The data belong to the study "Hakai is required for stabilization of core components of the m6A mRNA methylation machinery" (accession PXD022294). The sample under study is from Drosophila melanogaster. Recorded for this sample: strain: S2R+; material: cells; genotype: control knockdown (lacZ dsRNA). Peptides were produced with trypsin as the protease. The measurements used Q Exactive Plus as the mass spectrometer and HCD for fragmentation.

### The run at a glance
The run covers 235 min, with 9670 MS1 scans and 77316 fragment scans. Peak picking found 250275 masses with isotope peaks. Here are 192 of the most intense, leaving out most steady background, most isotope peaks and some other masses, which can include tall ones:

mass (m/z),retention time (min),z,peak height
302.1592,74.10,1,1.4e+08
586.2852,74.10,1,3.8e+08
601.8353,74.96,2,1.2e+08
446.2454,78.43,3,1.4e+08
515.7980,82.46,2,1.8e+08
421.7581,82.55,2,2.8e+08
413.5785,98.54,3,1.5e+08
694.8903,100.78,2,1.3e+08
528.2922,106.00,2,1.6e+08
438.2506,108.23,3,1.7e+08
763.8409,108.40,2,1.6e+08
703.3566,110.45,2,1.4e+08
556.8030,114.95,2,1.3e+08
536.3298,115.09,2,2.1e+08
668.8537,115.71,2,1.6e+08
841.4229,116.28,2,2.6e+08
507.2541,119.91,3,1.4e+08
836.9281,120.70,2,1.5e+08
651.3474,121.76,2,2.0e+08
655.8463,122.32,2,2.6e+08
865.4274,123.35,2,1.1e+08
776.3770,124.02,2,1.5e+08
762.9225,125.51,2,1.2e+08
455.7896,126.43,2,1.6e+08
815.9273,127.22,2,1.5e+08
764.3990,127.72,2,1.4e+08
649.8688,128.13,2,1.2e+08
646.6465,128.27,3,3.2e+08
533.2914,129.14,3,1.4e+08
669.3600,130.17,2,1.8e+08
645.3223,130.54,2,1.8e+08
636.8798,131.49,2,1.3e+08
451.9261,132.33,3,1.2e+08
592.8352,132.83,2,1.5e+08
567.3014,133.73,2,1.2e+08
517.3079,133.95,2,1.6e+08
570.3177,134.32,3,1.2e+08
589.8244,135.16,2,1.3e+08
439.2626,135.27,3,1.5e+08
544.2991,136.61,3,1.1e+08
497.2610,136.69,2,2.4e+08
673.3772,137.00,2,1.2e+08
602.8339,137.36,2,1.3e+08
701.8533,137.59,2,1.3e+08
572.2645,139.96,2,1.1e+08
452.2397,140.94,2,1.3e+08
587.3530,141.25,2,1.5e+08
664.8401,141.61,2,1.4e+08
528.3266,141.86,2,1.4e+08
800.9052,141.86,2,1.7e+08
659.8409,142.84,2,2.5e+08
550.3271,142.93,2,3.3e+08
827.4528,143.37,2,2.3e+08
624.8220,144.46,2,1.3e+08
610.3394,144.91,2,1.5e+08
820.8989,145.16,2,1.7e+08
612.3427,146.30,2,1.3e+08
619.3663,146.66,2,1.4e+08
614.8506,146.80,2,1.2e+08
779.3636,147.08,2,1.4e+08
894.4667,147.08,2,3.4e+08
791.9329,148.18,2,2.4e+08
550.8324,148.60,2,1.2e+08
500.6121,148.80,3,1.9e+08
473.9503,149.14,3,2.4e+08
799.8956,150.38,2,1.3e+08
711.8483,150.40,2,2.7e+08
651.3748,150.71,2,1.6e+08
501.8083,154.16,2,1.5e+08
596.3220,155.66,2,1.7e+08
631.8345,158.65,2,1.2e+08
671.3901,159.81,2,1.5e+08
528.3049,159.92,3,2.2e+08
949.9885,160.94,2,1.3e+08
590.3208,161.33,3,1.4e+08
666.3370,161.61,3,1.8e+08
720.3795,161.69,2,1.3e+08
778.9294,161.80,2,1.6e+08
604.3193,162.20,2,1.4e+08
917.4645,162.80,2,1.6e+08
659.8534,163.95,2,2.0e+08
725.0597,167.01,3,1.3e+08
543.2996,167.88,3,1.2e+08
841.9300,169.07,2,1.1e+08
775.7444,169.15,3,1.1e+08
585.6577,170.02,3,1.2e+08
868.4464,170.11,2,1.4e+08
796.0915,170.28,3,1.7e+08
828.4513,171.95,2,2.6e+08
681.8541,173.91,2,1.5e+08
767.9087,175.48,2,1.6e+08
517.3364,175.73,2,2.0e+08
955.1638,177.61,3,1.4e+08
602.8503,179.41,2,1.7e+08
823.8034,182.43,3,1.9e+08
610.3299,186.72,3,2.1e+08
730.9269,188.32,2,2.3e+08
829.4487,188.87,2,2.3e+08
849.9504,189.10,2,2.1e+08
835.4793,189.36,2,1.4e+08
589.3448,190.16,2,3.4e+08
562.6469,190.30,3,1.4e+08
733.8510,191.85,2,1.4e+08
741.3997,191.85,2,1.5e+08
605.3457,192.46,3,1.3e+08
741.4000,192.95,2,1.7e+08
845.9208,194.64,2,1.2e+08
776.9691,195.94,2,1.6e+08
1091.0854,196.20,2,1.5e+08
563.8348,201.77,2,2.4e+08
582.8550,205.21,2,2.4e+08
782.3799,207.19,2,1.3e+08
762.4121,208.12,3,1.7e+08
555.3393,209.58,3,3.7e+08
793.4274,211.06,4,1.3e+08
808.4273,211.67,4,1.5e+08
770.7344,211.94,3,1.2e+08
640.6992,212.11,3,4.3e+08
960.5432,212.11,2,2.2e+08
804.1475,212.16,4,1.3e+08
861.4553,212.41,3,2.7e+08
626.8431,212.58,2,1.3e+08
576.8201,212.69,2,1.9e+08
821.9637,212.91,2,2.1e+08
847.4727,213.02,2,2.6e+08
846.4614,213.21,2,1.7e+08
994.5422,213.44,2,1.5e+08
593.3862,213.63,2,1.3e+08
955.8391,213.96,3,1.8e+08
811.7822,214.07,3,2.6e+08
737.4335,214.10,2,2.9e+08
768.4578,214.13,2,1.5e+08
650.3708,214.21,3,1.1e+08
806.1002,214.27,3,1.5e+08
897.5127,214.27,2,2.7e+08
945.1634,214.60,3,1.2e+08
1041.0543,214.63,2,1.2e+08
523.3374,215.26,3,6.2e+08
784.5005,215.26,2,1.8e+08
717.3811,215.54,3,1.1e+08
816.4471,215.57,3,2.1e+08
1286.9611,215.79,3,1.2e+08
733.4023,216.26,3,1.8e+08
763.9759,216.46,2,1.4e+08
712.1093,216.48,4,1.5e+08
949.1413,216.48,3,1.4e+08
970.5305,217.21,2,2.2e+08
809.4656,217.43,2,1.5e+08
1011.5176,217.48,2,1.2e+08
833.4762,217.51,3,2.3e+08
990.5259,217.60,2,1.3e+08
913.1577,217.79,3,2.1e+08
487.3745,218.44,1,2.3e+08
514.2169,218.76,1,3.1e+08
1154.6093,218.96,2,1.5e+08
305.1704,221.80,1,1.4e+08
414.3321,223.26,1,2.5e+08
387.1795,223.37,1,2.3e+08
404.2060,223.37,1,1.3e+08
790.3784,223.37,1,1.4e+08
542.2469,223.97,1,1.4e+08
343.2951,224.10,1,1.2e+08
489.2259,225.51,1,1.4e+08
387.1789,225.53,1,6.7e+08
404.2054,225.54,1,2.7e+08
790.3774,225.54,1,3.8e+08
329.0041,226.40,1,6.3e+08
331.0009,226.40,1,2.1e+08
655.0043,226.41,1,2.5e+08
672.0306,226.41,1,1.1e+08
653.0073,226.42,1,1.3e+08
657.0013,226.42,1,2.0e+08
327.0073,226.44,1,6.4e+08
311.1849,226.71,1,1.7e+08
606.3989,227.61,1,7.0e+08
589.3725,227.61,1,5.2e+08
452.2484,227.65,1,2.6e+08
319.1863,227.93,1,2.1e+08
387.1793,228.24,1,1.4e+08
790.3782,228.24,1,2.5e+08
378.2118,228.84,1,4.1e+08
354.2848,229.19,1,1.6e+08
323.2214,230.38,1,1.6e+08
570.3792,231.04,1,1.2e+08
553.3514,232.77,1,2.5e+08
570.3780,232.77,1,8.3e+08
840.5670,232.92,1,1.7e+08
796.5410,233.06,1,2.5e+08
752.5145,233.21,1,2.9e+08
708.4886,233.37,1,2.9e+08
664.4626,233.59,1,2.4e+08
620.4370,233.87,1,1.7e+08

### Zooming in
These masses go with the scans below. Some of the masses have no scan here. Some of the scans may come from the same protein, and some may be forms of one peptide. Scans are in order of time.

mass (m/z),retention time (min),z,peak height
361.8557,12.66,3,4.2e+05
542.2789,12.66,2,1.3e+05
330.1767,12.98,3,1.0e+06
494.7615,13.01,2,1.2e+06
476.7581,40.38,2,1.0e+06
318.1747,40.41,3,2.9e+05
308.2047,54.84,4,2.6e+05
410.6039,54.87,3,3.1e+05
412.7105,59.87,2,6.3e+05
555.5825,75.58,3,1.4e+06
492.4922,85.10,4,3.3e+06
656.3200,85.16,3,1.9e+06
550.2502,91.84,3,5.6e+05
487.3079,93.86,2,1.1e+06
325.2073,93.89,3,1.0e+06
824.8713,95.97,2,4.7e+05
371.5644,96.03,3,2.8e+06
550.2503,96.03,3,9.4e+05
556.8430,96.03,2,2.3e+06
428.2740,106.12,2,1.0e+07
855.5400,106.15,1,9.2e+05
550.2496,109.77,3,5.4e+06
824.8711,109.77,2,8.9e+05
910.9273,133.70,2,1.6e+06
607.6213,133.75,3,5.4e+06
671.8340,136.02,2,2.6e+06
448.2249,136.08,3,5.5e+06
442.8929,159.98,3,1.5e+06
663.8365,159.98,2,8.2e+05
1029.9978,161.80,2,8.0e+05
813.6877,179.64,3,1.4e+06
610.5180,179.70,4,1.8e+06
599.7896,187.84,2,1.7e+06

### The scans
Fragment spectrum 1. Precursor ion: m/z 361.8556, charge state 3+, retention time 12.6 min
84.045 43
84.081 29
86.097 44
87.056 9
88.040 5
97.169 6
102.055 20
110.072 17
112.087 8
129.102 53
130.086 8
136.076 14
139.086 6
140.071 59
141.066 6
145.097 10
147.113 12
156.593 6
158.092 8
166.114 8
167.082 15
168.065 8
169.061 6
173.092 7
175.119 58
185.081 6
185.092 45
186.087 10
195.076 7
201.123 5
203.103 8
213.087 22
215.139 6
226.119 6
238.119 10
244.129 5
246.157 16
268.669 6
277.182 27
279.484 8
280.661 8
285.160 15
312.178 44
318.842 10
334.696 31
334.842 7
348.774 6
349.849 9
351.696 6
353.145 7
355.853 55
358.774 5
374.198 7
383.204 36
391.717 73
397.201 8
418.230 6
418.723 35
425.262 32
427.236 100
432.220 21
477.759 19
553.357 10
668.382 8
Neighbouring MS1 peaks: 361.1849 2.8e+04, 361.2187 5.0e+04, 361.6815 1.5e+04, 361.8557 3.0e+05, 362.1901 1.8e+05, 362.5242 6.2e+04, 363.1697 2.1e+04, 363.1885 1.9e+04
Peaks accounted for:
84.045,imm E-18
84.081,imm K-17
86.097,imm L/I
87.056,imm N
88.040,imm D
102.055,a1
110.072,imm H
112.087,imm R-17
145.097,internal TA-28
156.593,y2^2+
158.092,y1-17
173.092,internal TA
175.119,y1
186.087,internal AN
203.103,a2
213.087,b2-18
244.129,internal DK
268.669,y4-17^2+
277.182,y4^2+
285.160,y7^3+
312.178,y2
318.842,y8^3+
334.696,y5^2+
355.853,precursor-18^3+
383.204,y6-17^2+
391.717,y6^2+
418.230,y7-18^2+
418.723,y7-17^2+
425.262,y3
427.236,y7^2+
477.759,y8^2+
553.357,y4
668.382,y5
Best candidate: ETANDKIHR
ID confidence: 99%
Protein: Moesin/ezrin/radixin homolog 1 (Moe, P46150)

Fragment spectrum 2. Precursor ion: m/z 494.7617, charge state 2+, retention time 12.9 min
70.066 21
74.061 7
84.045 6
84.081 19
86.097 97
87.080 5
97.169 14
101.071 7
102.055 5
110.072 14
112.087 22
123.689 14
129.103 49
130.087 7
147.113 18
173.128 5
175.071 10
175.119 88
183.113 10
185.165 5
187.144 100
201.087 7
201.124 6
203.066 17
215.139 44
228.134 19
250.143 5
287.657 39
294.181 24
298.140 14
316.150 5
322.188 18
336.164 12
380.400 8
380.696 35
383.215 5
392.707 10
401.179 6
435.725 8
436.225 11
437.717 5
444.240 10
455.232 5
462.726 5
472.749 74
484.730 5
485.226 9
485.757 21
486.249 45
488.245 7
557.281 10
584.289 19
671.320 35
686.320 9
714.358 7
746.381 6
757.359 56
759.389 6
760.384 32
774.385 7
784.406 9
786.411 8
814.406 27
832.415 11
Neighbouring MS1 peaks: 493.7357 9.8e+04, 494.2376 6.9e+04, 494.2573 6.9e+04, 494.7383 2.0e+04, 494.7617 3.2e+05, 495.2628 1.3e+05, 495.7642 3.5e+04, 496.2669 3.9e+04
Peaks accounted for:
74.061,a1
84.045,imm E-18
86.097,imm L/I
102.055,imm E
112.087,imm R-17
175.119,y1
187.144,a2
201.087,internal AE
215.139,b2
287.657,y4^2+
401.179,y3-17
435.725,y7-17^2+
444.240,y7^2+
485.757,precursor-18^2+
486.249,precursor-17^2+
557.281,y4-17
686.320,y5-17
757.359,y6-17
774.385,y6
786.411,a7
814.406,b7
Best candidate: TLAERNER
ID confidence: 95%
Protein: Moesin/ezrin/radixin homolog 1 (Moe, P46150)

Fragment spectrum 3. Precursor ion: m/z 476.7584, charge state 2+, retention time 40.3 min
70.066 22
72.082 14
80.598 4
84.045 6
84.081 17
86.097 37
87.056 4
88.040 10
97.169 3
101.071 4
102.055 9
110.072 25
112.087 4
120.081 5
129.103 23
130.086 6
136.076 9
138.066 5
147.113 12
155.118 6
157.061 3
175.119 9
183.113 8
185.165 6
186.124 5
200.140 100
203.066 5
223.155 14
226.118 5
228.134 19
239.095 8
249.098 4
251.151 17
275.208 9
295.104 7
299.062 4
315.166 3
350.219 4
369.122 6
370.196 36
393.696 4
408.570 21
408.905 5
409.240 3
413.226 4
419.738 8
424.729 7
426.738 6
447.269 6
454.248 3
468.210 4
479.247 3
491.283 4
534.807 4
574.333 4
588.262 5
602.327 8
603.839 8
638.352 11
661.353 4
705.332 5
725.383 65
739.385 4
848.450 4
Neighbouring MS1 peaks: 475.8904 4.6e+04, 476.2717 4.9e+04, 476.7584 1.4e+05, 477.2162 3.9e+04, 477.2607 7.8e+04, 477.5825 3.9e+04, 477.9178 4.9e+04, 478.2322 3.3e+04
Peaks accounted for:
84.045,imm E-18
84.081,imm K-17
86.097,imm L/I
87.056,a1
102.055,imm E
120.081,imm F
129.103,y1-18
130.086,y1-17
147.113,y1
200.140,a2
228.134,b2
275.208,y2
315.166,b3
419.738,y7^2+
491.283,y4
638.352,y5
725.383,y6
Best candidate: NISFSEKK
ID confidence: 99%
Protein: Moesin/ezrin/radixin homolog 1 (Moe, P46150)

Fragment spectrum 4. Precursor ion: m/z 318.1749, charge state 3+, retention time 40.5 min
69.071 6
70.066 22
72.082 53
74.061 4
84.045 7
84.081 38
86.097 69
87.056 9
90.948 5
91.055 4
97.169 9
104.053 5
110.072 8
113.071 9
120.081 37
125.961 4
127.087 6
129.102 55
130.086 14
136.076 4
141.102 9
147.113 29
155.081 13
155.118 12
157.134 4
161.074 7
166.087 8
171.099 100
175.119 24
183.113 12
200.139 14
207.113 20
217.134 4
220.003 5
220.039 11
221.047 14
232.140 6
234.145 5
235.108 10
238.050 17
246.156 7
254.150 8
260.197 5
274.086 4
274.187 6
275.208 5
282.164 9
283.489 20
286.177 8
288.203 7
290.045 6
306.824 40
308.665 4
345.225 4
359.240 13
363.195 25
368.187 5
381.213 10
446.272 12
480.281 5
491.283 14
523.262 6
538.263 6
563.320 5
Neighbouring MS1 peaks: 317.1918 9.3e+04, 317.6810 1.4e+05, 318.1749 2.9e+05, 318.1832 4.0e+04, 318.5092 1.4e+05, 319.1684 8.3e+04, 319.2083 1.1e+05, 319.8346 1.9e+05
Same neutral mass as scan 3, at another charge and at about the same time. The peaks in common include scan 3's y1, y2 and y4.
Peaks accounted for:
74.061,y1^2+
84.045,imm E-18
84.081,imm K-17
86.097,imm L/I
87.056,a1
120.081,imm F
129.102,y1-18
130.086,y1-17
147.113,y1
200.139,a2
275.208,y2
363.195,y6^2+
491.283,y4
Best candidate: NISFSEKK
ID confidence: 95%
Protein: Moesin/ezrin/radixin homolog 1 (Moe, P46150)

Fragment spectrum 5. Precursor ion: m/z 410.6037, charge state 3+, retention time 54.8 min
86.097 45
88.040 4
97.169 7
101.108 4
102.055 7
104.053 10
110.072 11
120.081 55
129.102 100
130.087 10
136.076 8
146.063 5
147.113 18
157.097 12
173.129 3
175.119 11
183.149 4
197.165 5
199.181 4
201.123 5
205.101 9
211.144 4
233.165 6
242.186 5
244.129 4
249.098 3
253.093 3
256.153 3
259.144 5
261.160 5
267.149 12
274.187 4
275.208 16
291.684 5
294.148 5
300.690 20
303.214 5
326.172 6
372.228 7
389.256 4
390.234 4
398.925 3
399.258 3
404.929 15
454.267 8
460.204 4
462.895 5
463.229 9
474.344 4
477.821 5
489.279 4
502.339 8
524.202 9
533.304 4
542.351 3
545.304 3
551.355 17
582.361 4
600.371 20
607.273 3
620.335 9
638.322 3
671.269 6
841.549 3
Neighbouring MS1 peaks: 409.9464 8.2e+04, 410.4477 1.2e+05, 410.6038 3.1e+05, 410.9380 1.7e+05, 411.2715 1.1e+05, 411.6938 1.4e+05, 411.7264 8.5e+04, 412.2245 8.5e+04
Peaks accounted for:
86.097,imm L/I
88.040,imm D
101.108,a1
120.081,imm F
129.102,y1-18
130.087,y1-17
147.113,y1
183.149,internal PI-28
211.144,internal PI
233.165,internal FI-28
242.186,internal IK
244.129,internal DK
259.144,b2-17
261.160,internal FI
275.208,y2
291.684,y5-18^2+
300.690,y5^2+
326.172,internal PID
372.228,b3-17
389.256,b3
390.234,y3
404.929,precursor-17^3+
454.267,internal KPID
474.344,a4
477.821,y8^2+
502.339,b4
542.351,b9^2+
551.355,y9^2+
582.361,y5-18
600.371,y5
841.549,y7
Best candidate: KFIIKPIDKK
ID confidence: 99%
Protein: Moesin/ezrin/radixin homolog 1 (Moe, P46150)

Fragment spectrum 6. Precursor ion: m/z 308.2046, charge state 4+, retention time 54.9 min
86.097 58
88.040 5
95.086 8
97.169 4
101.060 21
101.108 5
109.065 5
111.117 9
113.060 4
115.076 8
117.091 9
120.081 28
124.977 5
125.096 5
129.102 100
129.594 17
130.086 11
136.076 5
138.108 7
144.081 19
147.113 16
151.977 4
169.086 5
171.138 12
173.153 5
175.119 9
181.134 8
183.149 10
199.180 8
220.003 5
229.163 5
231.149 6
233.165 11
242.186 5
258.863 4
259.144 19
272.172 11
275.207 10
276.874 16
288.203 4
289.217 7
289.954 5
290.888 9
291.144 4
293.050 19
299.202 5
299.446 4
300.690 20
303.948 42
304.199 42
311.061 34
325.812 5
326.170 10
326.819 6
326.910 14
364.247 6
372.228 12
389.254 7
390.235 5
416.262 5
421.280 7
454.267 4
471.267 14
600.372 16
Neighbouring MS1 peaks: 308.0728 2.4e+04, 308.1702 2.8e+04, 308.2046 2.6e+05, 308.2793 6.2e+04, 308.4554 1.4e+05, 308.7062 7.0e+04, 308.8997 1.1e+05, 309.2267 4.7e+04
The same neutral mass as scan 5, at another charge and at about the same time. The peaks in common include that scan's b3, y1, y2, y3, y5 and y5^2+.
Peaks accounted for:
86.097,imm L/I
88.040,imm D
101.108,a1
120.081,imm F
129.102,y1-18
129.594,y2-17^2+
130.086,y1-17
138.108,y2^2+
147.113,y1
259.144,b2-17
275.207,y2
300.690,y5^2+
303.948,precursor-17^4+
304.199,precursor-17^4+ 13C
326.170,internal PID
364.247,b6^2+
372.228,b3-17
389.254,b3
390.235,y3
421.280,y7^2+
454.267,internal KPID
600.372,y5
Best candidate: KFIIKPIDKK
ID confidence: 99%
Protein: Moesin/ezrin/radixin homolog 1 (Moe, P46150)

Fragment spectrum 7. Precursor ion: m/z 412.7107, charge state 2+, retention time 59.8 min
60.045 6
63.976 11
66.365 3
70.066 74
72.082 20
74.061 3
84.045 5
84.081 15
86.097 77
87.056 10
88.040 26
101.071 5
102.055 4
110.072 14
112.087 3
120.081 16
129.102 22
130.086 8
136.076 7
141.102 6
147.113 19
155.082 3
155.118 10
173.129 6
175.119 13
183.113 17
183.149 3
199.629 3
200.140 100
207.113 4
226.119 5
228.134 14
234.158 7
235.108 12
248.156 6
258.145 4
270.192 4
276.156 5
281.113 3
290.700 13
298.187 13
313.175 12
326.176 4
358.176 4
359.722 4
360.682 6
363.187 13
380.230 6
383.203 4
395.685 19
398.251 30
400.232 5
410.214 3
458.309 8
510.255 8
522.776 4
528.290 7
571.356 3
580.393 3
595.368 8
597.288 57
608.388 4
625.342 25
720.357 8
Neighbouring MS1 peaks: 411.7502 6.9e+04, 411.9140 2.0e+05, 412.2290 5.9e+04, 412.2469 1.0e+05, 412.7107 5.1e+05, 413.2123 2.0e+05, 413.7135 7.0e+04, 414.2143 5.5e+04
Compared with scan 3, this peptide measures about 128.10 Da lighter. Shared peaks include scan 3's b2 and y1. Shifted by that mass: scan 3's y4 to 363.187 (y3 here), y5 to 510.255 (y4 here), y6 to 597.288 (y5 here).
Peaks accounted for:
60.045,imm S
84.045,imm E-18
84.081,imm K-17
86.097,imm L/I
87.056,a1
102.055,imm E
120.081,imm F
129.102,y1-18
130.086,y1-17
147.113,y1
200.140,a2
228.134,b2
258.145,y2-18
276.156,y2
363.187,y3
510.255,y4
597.288,y5
Best candidate: NISFSEK
ID confidence: 98%
Protein: Moesin/ezrin/radixin homolog 1 (Moe, P46150)

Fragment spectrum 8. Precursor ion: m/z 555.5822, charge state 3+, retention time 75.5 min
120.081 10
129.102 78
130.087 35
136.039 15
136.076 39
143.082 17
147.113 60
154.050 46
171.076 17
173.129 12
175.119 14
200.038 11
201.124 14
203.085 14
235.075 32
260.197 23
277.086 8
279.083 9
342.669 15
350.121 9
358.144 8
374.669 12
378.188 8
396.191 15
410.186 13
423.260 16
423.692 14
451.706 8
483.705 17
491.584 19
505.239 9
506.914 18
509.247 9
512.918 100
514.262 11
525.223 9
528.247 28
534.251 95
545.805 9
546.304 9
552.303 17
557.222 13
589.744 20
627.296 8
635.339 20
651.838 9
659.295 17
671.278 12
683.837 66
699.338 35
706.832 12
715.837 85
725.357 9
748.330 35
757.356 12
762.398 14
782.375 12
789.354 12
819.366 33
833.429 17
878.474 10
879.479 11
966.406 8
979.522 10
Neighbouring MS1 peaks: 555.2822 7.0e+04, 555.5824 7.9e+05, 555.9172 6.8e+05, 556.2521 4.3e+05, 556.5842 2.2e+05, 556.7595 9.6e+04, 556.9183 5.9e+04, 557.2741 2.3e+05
Peaks accounted for:
129.102,y1-18
130.087,y1-17
136.076,imm Y
147.113,y1
171.076,b2-64
235.075,b2
260.197,y2
374.669,b6^2+
410.186,b7^2+
423.260,y3
423.692,y6^2+
514.262,internal LRED
534.251,precursor-64^3+
552.303,y4
557.222,b9^2+
659.295,y10^2+
706.832,y11-18^2+
715.837,y11^2+
748.330,b6
757.356,y12-64^2+
789.354,y12^2+
819.366,b7
Best candidate: SM[Oxidation]LREDAMM[Dioxidation]EYLK
ID confidence: 60%
Also possible: SM[Oxidation]LREDAM[Dioxidation]MEYLK, probability 30%
Protein: Moesin/ezrin/radixin homolog 1 (Moe, P46150)

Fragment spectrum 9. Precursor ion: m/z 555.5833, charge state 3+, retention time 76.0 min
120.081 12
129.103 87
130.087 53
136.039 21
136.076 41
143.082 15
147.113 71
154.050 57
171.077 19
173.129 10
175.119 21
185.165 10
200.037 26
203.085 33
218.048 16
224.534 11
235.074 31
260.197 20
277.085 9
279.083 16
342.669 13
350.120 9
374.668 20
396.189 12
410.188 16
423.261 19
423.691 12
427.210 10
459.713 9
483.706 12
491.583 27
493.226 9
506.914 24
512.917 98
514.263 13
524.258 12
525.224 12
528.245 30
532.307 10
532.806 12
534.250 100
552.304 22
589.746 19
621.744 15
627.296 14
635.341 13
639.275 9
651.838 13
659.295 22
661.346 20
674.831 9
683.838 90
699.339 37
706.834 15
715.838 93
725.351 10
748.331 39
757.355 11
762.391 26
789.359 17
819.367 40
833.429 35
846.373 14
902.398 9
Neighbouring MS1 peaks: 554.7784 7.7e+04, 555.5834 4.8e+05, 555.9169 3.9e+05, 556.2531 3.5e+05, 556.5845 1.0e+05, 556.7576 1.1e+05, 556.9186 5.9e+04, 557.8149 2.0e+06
Peaks accounted for:
129.103,y1-18
130.087,y1-17
136.076,imm Y
147.113,y1
171.077,b2-64
235.074,b2
260.197,y2
374.668,b6^2+
410.188,b7^2+
423.261,y3
423.691,y6^2+
514.263,internal LRED
534.250,precursor-64^3+
552.304,y4
621.744,b10^2+
659.295,y10^2+
706.834,y11-18^2+
715.838,y11^2+
748.331,b6
757.355,y12-64^2+
789.359,y12^2+
819.367,b7
846.373,y6
Best candidate: SM[Oxidation]LREDAMM[Dioxidation]EYLK
ID confidence: 60%
Also possible: SM[Oxidation]LREDAM[Dioxidation]MEYLK, probability 25%
Protein: Moesin/ezrin/radixin homolog 1 (Moe, P46150)

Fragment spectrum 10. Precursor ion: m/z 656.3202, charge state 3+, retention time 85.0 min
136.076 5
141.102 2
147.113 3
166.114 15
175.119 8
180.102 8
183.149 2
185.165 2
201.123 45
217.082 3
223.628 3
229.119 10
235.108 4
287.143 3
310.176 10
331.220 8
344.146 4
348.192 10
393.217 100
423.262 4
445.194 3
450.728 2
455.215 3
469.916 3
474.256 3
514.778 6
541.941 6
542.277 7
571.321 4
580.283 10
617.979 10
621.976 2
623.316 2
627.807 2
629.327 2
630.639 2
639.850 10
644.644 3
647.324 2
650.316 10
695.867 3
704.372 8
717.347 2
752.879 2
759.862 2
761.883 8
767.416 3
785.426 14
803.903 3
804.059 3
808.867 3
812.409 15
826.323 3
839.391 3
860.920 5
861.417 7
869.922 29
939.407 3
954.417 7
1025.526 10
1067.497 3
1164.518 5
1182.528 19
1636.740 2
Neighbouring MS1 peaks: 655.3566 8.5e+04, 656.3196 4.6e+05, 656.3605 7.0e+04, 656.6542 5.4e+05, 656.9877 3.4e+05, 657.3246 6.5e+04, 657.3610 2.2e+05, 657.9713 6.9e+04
Peaks accounted for:
166.114,y2^2+
175.119,y1
201.123,a2
217.082,internal DT
223.628,y3^2+
229.119,b2
331.220,y2
344.146,b3
393.217,y6^2+
445.194,b4
450.728,y7^2+
455.215,internal DPIE
514.778,y8^2+
541.941,y13^3+
542.277,y13^3+ 13C
571.321,y9^2+
580.283,y14^3+
617.979,y15^3+
639.850,y10^2+
650.316,precursor-18^3+
704.372,y11^2+
752.879,y12-18^2+
761.883,y12^2+
767.416,y6-18
785.426,y6
803.903,y13-17^2+
812.409,y13^2+
826.323,b7
860.920,y14-18^2+
861.417,y14-17^2+
869.922,y14^2+
939.407,b8
1067.497,b9
1164.518,b10-18
1182.528,b10
1636.740,b14
Best candidate: DLDTDEHIKDPIEDRR
ID confidence: 99%
Protein: Moesin/ezrin/radixin homolog 1 (Moe, P46150)

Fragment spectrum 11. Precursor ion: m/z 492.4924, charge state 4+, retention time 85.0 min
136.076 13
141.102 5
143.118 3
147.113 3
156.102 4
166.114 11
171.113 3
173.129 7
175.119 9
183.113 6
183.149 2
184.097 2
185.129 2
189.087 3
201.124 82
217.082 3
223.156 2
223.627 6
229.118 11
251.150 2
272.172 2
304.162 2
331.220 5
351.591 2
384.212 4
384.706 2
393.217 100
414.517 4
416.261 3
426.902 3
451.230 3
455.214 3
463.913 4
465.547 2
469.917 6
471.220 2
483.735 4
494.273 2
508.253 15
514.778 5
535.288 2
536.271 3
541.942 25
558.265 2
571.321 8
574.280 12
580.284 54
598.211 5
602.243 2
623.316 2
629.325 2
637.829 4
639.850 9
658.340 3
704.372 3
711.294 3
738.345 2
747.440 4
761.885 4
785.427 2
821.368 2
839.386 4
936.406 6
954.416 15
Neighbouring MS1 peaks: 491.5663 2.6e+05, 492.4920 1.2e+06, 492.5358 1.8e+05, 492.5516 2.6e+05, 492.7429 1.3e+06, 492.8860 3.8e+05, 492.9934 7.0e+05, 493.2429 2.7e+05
The same neutral mass as scan 10, in a different charge state and at about the same time. The peaks in common include scan 10's y6^2+, y8^2+, y9^2+, y10^2+, y11^2+, y12^2+, y13^3+ and y14^3+.
Peaks accounted for:
166.114,y2^2+
175.119,y1
189.087,internal DT-28
201.124,a2
217.082,internal DT
223.156,internal HI-28
223.627,y3^2+
229.118,b2
251.150,internal HI
331.220,y2
384.212,y6-18^2+
384.706,y6-17^2+
393.217,y6^2+
426.902,y10^3+
455.214,internal DPIE
469.917,y11^3+
494.273,internal HIKD
514.778,y8^2+
541.942,y13^3+
558.265,y4-17
571.321,y9^2+
580.284,y14^3+
639.850,y10^2+
704.372,y11^2+
761.885,y12^2+
785.427,y6
Best candidate: DLDTDEHIKDPIEDRR
ID confidence: 99%
Protein: Moesin/ezrin/radixin homolog 1 (Moe, P46150)

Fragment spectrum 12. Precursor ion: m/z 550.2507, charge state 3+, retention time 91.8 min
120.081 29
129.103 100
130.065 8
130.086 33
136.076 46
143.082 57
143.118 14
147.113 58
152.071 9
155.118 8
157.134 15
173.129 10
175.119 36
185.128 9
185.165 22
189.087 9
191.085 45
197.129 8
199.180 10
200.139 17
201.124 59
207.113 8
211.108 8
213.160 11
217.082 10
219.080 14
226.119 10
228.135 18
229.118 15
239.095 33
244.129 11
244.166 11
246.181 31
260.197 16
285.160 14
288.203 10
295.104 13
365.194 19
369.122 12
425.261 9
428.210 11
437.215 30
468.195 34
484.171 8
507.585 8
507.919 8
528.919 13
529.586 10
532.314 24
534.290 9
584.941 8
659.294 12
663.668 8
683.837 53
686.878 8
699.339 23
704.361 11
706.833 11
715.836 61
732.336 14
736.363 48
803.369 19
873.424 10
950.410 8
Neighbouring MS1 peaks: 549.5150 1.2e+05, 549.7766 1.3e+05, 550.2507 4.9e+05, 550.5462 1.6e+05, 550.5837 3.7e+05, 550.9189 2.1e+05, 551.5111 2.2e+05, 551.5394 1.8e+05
Peaks accounted for:
129.103,y1-18
130.086,y1-17
136.076,imm Y
147.113,y1
191.085,a2
219.080,b2
260.197,y2
528.919,precursor-64^3+
534.290,y4-18
659.294,y10^2+
683.837,y11-64^2+
699.339,y5
706.833,y11-18^2+
715.836,y11^2+
732.336,b6
803.369,b7
950.410,b8
Best candidate: SMLREDAM[Oxidation]M[Oxidation]EYLK
ID confidence: 99%
Protein: Moesin/ezrin/radixin homolog 1 (Moe, P46150)

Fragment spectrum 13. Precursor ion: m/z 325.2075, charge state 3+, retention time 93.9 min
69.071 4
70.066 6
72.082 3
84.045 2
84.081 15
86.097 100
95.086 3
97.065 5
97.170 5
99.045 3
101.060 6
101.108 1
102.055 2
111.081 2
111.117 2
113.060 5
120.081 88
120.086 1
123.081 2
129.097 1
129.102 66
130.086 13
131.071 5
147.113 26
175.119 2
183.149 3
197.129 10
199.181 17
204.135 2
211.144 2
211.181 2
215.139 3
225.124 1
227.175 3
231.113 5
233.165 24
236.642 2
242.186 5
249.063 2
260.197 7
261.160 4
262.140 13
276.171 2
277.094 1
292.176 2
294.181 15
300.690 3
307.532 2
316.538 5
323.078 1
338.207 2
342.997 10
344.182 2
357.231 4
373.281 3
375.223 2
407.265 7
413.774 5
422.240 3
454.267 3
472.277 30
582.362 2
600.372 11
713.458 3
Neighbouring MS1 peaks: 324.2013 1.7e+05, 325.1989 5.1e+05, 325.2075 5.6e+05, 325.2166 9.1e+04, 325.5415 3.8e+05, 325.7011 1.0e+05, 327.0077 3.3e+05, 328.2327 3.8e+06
Peaks accounted for:
70.066,imm P
84.081,imm K-17
86.097,imm L/I
101.108,imm K
120.081,imm F
129.102,y1-18
130.086,y1-17
147.113,y1
183.149,internal PI-28
199.181,internal II-28
211.144,internal PI
227.175,internal II
233.165,a2
236.642,y4^2+
242.186,internal IK
261.160,b2
262.140,y2
292.176,y5-17^2+
300.690,y5^2+
357.231,y6^2+
375.223,y3
413.774,y7^2+
454.267,y4-18
472.277,y4
582.362,b5-17
600.372,y5
713.458,y6
Best candidate: FIIKPIDK
ID confidence: 99%
Protein: Moesin/ezrin/radixin homolog 1 (Moe, P46150)

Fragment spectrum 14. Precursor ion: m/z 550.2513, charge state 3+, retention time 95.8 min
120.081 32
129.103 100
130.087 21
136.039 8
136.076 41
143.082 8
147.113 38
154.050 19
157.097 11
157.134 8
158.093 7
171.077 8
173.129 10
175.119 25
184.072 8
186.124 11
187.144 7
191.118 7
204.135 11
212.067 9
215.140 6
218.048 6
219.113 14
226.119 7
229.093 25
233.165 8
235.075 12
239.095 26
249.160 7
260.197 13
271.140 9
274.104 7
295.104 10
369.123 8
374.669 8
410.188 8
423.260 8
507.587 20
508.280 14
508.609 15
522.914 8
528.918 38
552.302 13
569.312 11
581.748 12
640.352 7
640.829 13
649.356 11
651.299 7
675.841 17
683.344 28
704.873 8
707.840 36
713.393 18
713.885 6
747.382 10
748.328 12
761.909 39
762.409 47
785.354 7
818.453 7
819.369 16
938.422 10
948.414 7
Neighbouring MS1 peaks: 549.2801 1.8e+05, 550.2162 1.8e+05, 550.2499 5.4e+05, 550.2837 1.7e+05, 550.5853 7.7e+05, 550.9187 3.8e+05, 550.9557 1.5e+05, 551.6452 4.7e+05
Peaks accounted for:
129.103,y1-18
130.087,y1-17
136.076,imm Y
147.113,y1
171.077,b2-64
235.075,b2
260.197,y2
374.669,b6^2+
410.188,b7^2+
423.260,y3
528.918,precursor-64^3+
552.302,y4
651.299,y10^2+
675.841,y11-64^2+
683.344,y5
707.840,y11^2+
748.328,b6
819.369,b7
Best candidate: SM[Oxidation]LREDAM[Oxidation]MEYLK
ID confidence: 95%
Protein: Moesin/ezrin/radixin homolog 1 (Moe, P46150)

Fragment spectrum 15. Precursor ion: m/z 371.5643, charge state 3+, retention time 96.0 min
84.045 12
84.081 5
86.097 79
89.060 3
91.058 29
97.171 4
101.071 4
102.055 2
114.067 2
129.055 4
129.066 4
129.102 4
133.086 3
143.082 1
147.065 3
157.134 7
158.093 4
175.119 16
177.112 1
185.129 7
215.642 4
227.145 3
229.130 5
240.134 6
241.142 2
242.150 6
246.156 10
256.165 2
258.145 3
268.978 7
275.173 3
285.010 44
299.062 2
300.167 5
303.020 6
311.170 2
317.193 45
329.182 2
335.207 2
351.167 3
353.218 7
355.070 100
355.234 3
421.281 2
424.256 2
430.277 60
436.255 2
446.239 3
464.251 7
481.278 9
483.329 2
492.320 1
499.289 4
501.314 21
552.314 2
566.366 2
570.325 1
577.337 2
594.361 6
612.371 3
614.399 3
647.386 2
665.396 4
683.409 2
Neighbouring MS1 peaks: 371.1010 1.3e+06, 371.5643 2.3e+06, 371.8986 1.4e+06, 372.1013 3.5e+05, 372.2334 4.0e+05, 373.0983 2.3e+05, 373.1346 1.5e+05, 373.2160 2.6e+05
Peaks accounted for:
84.045,imm E-18
84.081,imm K-17
86.097,imm L/I
101.071,imm Q
102.055,a1
143.082,internal AA
157.134,internal LA-28
158.093,y1-17
175.119,y1
177.112,b3-18^2+
185.129,internal LA
215.642,y4^2+
229.130,y2-17
240.134,b2-18
241.142,b4-18^2+
242.150,internal LQ
246.156,y2
256.165,internal ALA
258.145,b2
300.167,y3-17
317.193,y3
353.218,b3-18
355.234,internal LQL
430.277,y4
481.278,b4-18
483.329,internal KLQL
492.320,y9^2+
499.289,b4
501.314,y5
594.361,b5-18
612.371,b5
614.399,y6
665.396,b6-18
683.409,b6
Best candidate: EKLQLALAAR
ID confidence: 99%
Protein: Moesin/ezrin/radixin homolog 1 (Moe, P46150)

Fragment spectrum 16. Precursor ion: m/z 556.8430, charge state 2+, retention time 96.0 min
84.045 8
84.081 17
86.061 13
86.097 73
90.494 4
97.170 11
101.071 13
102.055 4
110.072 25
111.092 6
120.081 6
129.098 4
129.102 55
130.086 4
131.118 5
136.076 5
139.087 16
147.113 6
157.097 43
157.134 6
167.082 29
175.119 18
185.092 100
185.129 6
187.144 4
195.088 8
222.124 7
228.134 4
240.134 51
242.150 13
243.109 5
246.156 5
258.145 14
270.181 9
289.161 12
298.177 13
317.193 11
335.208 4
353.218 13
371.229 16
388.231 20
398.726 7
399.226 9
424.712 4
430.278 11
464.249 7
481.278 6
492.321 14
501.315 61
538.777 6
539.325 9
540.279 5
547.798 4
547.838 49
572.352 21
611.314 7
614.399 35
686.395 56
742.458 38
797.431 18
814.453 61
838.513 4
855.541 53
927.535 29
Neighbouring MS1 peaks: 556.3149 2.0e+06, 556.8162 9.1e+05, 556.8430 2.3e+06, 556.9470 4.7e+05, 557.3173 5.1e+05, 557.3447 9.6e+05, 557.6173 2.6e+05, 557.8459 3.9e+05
Same neutral mass as scan 15, in a different charge state and at about the same time. Shared peaks include that scan's b2, y1, y2, y3, y4, y5, y6 and y9^2+.
Peaks accounted for:
84.045,imm E-18
84.081,imm K-17
86.097,imm L/I
101.071,imm Q
102.055,a1
157.134,internal LA-28
175.119,y1
185.129,internal LA
240.134,b2-18
242.150,internal LQ
246.156,y2
258.145,b2
298.177,b5-17^2+
317.193,y3
353.218,b3-18
371.229,b3
430.278,y4
481.278,b4-18
492.321,y9^2+
501.315,y5
547.838,precursor-18^2+
614.399,y6
742.458,y7
838.513,y8-17
855.541,y8
Best candidate: EKLQLALAAR
ID confidence: 99%
Protein: Moesin/ezrin/radixin homolog 1 (Moe, P46150)

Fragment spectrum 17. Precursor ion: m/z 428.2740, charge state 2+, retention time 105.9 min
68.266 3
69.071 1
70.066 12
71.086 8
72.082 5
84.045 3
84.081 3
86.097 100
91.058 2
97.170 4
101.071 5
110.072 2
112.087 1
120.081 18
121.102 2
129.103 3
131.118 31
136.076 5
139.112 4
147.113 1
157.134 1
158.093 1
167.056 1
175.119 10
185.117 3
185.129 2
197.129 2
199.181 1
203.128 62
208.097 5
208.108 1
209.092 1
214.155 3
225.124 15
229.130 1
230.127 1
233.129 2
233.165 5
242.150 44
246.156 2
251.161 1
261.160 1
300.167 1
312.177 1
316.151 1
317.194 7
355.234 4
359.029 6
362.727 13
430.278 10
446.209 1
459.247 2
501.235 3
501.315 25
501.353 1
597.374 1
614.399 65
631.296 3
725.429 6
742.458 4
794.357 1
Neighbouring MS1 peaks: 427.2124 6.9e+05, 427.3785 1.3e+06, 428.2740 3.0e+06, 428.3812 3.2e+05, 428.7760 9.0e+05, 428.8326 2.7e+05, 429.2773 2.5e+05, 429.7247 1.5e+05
Compared with scan 15, this peptide measures about 257.14 Da lighter. Recurring here: scan 15's y1, y2, y3, y4, y5 and y6. Moved by the same mass: that scan's b4 to 242.150 (b2 here), b5 to 355.234 (b3 here).
Peaks accounted for:
84.045,imm Q-17
86.097,imm L/I
101.071,imm Q
112.087,imm R-17
157.134,internal LA-28
158.093,y1-17
175.119,y1
185.129,internal LA
214.155,a2
225.124,b2-17
229.130,y2-17
242.150,b2
246.156,y2
251.161,y5^2+
300.167,y3-17
317.194,y3
355.234,b3
430.278,y4
501.315,y5
597.374,y6-17
614.399,y6
725.429,y7-17
742.458,y7
Best candidate: LQLALAAR
ID confidence: 99%
Protein: Moesin/ezrin/radixin homolog 1 (Moe, P46150)

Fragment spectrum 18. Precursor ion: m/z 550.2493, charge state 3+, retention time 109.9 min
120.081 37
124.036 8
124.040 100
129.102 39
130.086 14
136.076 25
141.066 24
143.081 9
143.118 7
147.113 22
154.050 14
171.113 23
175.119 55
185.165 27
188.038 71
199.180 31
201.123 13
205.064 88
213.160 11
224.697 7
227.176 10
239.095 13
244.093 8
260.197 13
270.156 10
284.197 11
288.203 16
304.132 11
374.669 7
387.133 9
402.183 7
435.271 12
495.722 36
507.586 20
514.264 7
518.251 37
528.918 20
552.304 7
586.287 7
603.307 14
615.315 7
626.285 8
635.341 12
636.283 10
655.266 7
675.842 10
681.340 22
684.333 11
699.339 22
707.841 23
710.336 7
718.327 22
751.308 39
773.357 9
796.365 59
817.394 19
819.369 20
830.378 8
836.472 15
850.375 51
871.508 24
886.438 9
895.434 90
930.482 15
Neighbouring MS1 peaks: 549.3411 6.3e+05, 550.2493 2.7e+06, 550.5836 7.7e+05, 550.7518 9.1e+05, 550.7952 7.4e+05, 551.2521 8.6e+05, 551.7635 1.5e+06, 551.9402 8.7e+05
The same precursor as scan 12, but 18 min later. A modification may sit on another residue here, which would move the fragments between the two sites. Recurring here: that scan's y1, y2 and y5.
Peaks accounted for:
129.102,y1-18
130.086,y1-17
136.076,imm Y
147.113,y1
260.197,y2
374.669,b6^2+
528.918,precursor-64^3+
552.304,y4
635.341,y5-64
675.842,y11-64^2+
684.333,b6-64
699.339,y5
707.841,y11^2+
819.369,b7
830.378,y6
Best candidate: SM[Oxidation]LREDAMM[Oxidation]EYLK
ID confidence: 90%
Protein: Moesin/ezrin/radixin homolog 1 (Moe, P46150)
Further peaks fit a co-eluting peptide: VALVDQWNR, 2+, precursor 550.80. Ions: b2 171.113, y1 175.119, b3 284.197, y5 718.327, y6 817.394, y7 930.482

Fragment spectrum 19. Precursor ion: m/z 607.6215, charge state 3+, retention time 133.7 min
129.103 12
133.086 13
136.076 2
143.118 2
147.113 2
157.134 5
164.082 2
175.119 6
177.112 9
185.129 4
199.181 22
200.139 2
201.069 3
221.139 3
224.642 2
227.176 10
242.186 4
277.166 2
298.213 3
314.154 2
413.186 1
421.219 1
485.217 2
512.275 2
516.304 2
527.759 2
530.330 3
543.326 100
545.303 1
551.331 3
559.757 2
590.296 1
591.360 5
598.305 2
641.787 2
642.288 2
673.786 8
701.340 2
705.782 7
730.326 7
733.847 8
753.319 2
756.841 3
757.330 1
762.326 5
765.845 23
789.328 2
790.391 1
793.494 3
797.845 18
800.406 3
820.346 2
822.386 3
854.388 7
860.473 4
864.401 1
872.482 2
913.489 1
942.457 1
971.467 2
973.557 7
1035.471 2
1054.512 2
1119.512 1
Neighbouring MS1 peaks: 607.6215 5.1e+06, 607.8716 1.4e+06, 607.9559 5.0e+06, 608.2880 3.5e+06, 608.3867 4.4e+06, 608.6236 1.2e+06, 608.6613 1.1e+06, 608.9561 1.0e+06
Peaks accounted for:
136.076,imm Y
175.119,y1
199.181,a2
227.176,b2
298.213,b3
413.186,internal ALC[Nethylmaleimide]
421.219,y3-64
485.217,y3
598.305,y4
673.786,y10-64^2+
705.782,y10^2+
730.326,y11-64^2+
753.319,y11-18^2+
762.326,y11^2+
765.845,y12-64^2+
789.328,y12-17^2+
797.845,y12^2+
800.406,y6-64
822.386,y13-64^2+
854.388,y13^2+
864.401,y6
971.467,y8-64
1035.471,y8
Best candidate: ILALC[Nethylmaleimide]M[Oxidation]GNHELYM[Oxidation]R
ID confidence: 99%
Protein: Moesin/ezrin/radixin homolog 1 (Moe, P46150)

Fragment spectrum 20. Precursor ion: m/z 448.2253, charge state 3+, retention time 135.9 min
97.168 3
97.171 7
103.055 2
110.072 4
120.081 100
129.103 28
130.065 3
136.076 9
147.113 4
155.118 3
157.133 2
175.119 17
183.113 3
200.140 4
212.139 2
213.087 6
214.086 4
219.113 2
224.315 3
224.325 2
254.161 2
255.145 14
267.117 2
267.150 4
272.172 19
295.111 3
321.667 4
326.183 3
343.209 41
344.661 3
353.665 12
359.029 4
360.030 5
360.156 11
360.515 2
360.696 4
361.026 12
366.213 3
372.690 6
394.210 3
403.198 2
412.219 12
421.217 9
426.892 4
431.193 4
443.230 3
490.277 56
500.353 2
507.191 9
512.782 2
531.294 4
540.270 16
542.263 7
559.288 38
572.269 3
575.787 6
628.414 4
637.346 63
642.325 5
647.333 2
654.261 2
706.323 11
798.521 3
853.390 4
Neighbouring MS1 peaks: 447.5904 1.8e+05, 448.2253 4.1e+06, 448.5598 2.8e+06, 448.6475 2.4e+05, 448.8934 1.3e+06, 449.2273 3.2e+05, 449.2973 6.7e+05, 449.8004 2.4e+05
Peaks accounted for:
120.081,imm F
175.119,y1
183.113,b2-17
200.140,b2
213.087,internal PD
219.113,internal FA
254.161,y2-18
255.145,y2-17
267.117,internal FM[Oxidation]-28
272.172,y2
295.111,internal FM[Oxidation]
326.183,y3-17
343.209,y3
344.661,b6-18^2+
353.665,b6^2+
360.156,internal PDF
394.210,b4-18
412.219,b4
426.892,precursor-64^3+
431.193,internal APDF
490.277,y4
507.191,internal PDFM[Oxidation]
531.294,a5
540.270,y9-64^2+
542.263,b5-17
559.288,b5
572.269,y9^2+
637.346,y5
642.325,b6-64
654.261,internal PDFM[Oxidation]F
706.323,b6
853.390,b7
Best candidate: KAPDFM[Oxidation]FFAPR
ID confidence: 99%
Protein: Moesin/ezrin/radixin homolog 1 (Moe, P46150)

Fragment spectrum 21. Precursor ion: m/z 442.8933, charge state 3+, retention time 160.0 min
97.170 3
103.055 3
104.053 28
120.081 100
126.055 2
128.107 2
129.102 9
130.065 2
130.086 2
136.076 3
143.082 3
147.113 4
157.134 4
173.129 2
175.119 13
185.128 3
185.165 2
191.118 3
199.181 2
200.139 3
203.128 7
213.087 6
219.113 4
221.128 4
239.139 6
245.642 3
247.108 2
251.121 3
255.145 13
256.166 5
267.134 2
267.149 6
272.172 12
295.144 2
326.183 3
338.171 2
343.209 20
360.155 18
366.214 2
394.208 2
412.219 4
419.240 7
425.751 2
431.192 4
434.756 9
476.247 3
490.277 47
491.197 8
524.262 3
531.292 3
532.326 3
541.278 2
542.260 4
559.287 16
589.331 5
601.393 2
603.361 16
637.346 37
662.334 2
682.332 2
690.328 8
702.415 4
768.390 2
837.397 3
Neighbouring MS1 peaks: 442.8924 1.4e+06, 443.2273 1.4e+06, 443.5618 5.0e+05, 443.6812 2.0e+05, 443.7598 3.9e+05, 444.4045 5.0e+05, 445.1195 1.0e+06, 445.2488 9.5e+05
Relative to scan 20, this peptide measures about 16.00 Da lighter. Recurring here: that scan's b2, b4, b5, y1, y2, y3, y4 and y5. Moved by the same mass: scan 20's b6 to 690.328, b7 to 837.397.
Peaks accounted for:
104.053,imm M
120.081,imm F
175.119,y1
191.118,internal FA-28
200.139,b2
213.087,internal PD
219.113,internal FA
245.642,y4^2+
255.145,y2-17
267.149,internal FF-28
272.172,y2
295.144,internal FF
326.183,y3-17
343.209,y3
360.155,internal PDF
394.208,b4-18
412.219,b4
431.192,internal APDF
490.277,y4
491.197,internal PDFM
531.292,a5
541.278,b5-18
542.260,b5-17
559.287,b5
637.346,y5
662.334,a6
690.328,b6
768.390,y6
837.397,b7
Best candidate: KAPDFMFFAPR
ID confidence: 99%
Protein: Moesin/ezrin/radixin homolog 1 (Moe, P46150)

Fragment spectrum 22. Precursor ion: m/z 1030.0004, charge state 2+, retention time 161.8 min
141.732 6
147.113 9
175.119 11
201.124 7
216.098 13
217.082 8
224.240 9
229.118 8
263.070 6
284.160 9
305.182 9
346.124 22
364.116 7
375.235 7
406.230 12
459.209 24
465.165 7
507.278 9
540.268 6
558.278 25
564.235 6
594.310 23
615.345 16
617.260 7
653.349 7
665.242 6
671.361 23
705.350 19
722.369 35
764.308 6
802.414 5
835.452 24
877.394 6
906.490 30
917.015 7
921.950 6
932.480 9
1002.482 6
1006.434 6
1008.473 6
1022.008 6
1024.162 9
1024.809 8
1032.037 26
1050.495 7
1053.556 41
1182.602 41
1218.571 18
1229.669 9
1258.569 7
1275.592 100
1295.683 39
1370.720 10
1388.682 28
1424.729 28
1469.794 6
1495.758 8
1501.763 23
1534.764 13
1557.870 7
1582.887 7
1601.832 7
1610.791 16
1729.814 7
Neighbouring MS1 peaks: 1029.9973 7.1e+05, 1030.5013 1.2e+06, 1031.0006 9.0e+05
Peaks accounted for:
147.113,y1
201.124,b2
216.098,internal QS
263.070,internal M[Oxidation]D
284.160,b3-18
305.182,y3
364.116,internal TM[Oxidation]D
406.230,y4
465.165,internal TTM[Oxidation]D
507.278,y5
564.235,b5
594.310,y6
617.260,b6-18
722.369,y7
764.308,b7
835.452,y8
877.394,b8
906.490,y9
1006.434,b9
1053.556,y10
1182.602,y11
1295.683,y12
1424.729,y13
1495.758,y14
1610.791,y15
Best candidate: VTTM[Oxidation]DAELEFAIQSTTTGK
ID confidence: 99%
Protein: Moesin/ezrin/radixin homolog 1 (Moe, P46150)

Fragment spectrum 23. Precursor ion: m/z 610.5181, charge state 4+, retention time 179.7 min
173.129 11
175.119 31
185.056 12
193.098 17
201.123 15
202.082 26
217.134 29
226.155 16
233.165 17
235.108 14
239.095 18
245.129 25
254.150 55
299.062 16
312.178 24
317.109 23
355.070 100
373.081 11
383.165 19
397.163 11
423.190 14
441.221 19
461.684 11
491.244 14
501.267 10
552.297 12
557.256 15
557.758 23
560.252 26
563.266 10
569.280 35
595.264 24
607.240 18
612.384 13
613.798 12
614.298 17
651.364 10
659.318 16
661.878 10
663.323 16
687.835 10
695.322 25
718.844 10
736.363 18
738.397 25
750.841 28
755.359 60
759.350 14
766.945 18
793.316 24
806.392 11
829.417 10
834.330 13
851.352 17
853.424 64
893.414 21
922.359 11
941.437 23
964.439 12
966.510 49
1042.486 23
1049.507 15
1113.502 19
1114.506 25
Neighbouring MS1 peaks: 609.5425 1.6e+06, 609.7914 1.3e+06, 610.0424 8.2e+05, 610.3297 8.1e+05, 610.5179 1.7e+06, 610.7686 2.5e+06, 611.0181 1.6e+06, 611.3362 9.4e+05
Peaks accounted for:
175.119,y1
312.178,y2
397.163,b6^2+
441.221,y3
461.684,b7^2+
563.266,y8-64^2+
569.280,y4
595.264,y8^2+
607.240,b5
663.323,y10-64^2+
695.322,y10^2+
750.841,y11-17^2+
755.359,y5
759.350,y11^2+
793.316,b6
922.359,b7
941.437,y6
1042.486,y7
Best candidate: M[Oxidation]SKDEWEQSIM[Oxidation]TWWQEHR
ID confidence: 99%
Protein: Moesin/ezrin/radixin homolog 1 (Moe, P46150)
Further peaks fit a co-eluting peptide: SNDFSGKDLPFIGYSFVHM[Oxidation]EK, 4+, precursor 609.29. Ions: b2 202.082, b3 317.109, y3 423.190, y4 560.252, y5 659.318, y6 806.392, b8 851.352, y7 893.414, b9 964.439, y9 1113.502

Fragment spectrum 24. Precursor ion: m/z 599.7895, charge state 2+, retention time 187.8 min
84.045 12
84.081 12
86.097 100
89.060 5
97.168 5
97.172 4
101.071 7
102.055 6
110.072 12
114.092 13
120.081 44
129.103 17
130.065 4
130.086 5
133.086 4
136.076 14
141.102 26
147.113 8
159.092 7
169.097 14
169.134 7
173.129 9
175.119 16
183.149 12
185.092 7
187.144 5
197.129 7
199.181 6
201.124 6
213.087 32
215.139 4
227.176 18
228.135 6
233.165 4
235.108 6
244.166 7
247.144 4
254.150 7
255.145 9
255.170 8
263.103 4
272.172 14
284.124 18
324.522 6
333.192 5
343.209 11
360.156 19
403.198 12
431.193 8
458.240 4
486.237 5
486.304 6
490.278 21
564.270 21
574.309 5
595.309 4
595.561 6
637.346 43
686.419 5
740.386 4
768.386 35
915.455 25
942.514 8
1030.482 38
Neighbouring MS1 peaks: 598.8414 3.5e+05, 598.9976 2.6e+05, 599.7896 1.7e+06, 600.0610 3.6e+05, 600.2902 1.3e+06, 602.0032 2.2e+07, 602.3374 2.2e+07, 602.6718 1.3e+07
Compared with scan 21, the neutral mass is about 128.09 Da lighter. Shared peaks include that scan's y1, y2, y3, y4, y5 and y6. Moved by the same mass: scan 21's b4 to 284.124 (b3 here), b5 to 431.193 (b4 here).
Peaks accounted for:
120.081,imm F
141.102,a2
169.097,b2
175.119,y1
185.092,internal PD-28
213.087,internal PD
235.108,internal DF-28
255.145,y2-17
263.103,internal DF
272.172,y2
284.124,b3
343.209,y3
360.156,internal PDF
403.198,a4
431.193,b4
490.278,y4
564.270,y9^2+
637.346,y5
768.386,y6
915.455,y7
1030.482,y8
Best candidate: APDFMFFAPR
ID confidence: 99%
Protein: Moesin/ezrin/radixin homolog 1 (Moe, P46150)

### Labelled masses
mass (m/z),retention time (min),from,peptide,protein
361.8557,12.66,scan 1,ETANDKIHR,Moe
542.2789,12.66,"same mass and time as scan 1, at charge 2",ETANDKIHR,Moe
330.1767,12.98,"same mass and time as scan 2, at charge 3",TLAERNER,Moe
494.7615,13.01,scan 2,TLAERNER,Moe
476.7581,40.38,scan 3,NISFSEKK,Moe
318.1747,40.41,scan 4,NISFSEKK,Moe
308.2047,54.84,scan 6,KFIIKPIDKK,Moe
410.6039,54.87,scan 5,KFIIKPIDKK,Moe
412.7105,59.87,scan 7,NISFSEK,Moe
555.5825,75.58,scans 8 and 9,SM[Oxidation]LREDAMM[Dioxidation]EYLK (site uncertain),Moe
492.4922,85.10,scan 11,DLDTDEHIKDPIEDRR,Moe
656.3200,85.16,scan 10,DLDTDEHIKDPIEDRR,Moe
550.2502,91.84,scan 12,SMLREDAM[Oxidation]M[Oxidation]EYLK,Moe
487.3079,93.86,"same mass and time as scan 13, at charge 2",FIIKPIDK,Moe
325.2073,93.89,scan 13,FIIKPIDK,Moe
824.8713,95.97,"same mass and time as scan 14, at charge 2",SM[Oxidation]LREDAM[Oxidation]MEYLK,Moe
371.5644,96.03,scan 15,EKLQLALAAR,Moe
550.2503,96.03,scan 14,SM[Oxidation]LREDAM[Oxidation]MEYLK,Moe
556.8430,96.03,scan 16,EKLQLALAAR,Moe
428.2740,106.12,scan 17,LQLALAAR,Moe
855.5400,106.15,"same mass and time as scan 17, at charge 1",LQLALAAR,Moe
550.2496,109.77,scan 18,SM[Oxidation]LREDAMM[Oxidation]EYLK,Moe
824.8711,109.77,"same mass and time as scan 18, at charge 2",SM[Oxidation]LREDAMM[Oxidation]EYLK,Moe
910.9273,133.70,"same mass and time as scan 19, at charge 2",ILALC[Nethylmaleimide]M[Oxidation]GNHELYM[Oxidation]R,Moe
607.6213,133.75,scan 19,ILALC[Nethylmaleimide]M[Oxidation]GNHELYM[Oxidation]R,Moe
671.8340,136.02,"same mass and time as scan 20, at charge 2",KAPDFM[Oxidation]FFAPR,Moe
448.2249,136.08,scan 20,KAPDFM[Oxidation]FFAPR,Moe
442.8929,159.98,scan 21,KAPDFMFFAPR,Moe
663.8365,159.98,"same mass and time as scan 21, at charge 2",KAPDFMFFAPR,Moe
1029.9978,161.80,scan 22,VTTM[Oxidation]DAELEFAIQSTTTGK,Moe
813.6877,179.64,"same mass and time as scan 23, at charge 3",M[Oxidation]SKDEWEQSIM[Oxidation]TWWQEHR,Moe
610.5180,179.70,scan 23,M[Oxidation]SKDEWEQSIM[Oxidation]TWWQEHR,Moe
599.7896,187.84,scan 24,APDFMFFAPR,Moe

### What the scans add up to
- Scans 1, 2, 3, 4, 5, 6, 7, 8, 9, 10, 11, 12, 13, 14, 15, 16, 17, 18, 19, 20, 21, 22, 23 and 24: 15 peptides of Moesin/ezrin/radixin homolog 1 (Moe, P46150). These scans cover residues 10-28, 164-194, 248-274, 281-294, 322-331, 495-518 and 539-547 of its 578 residues.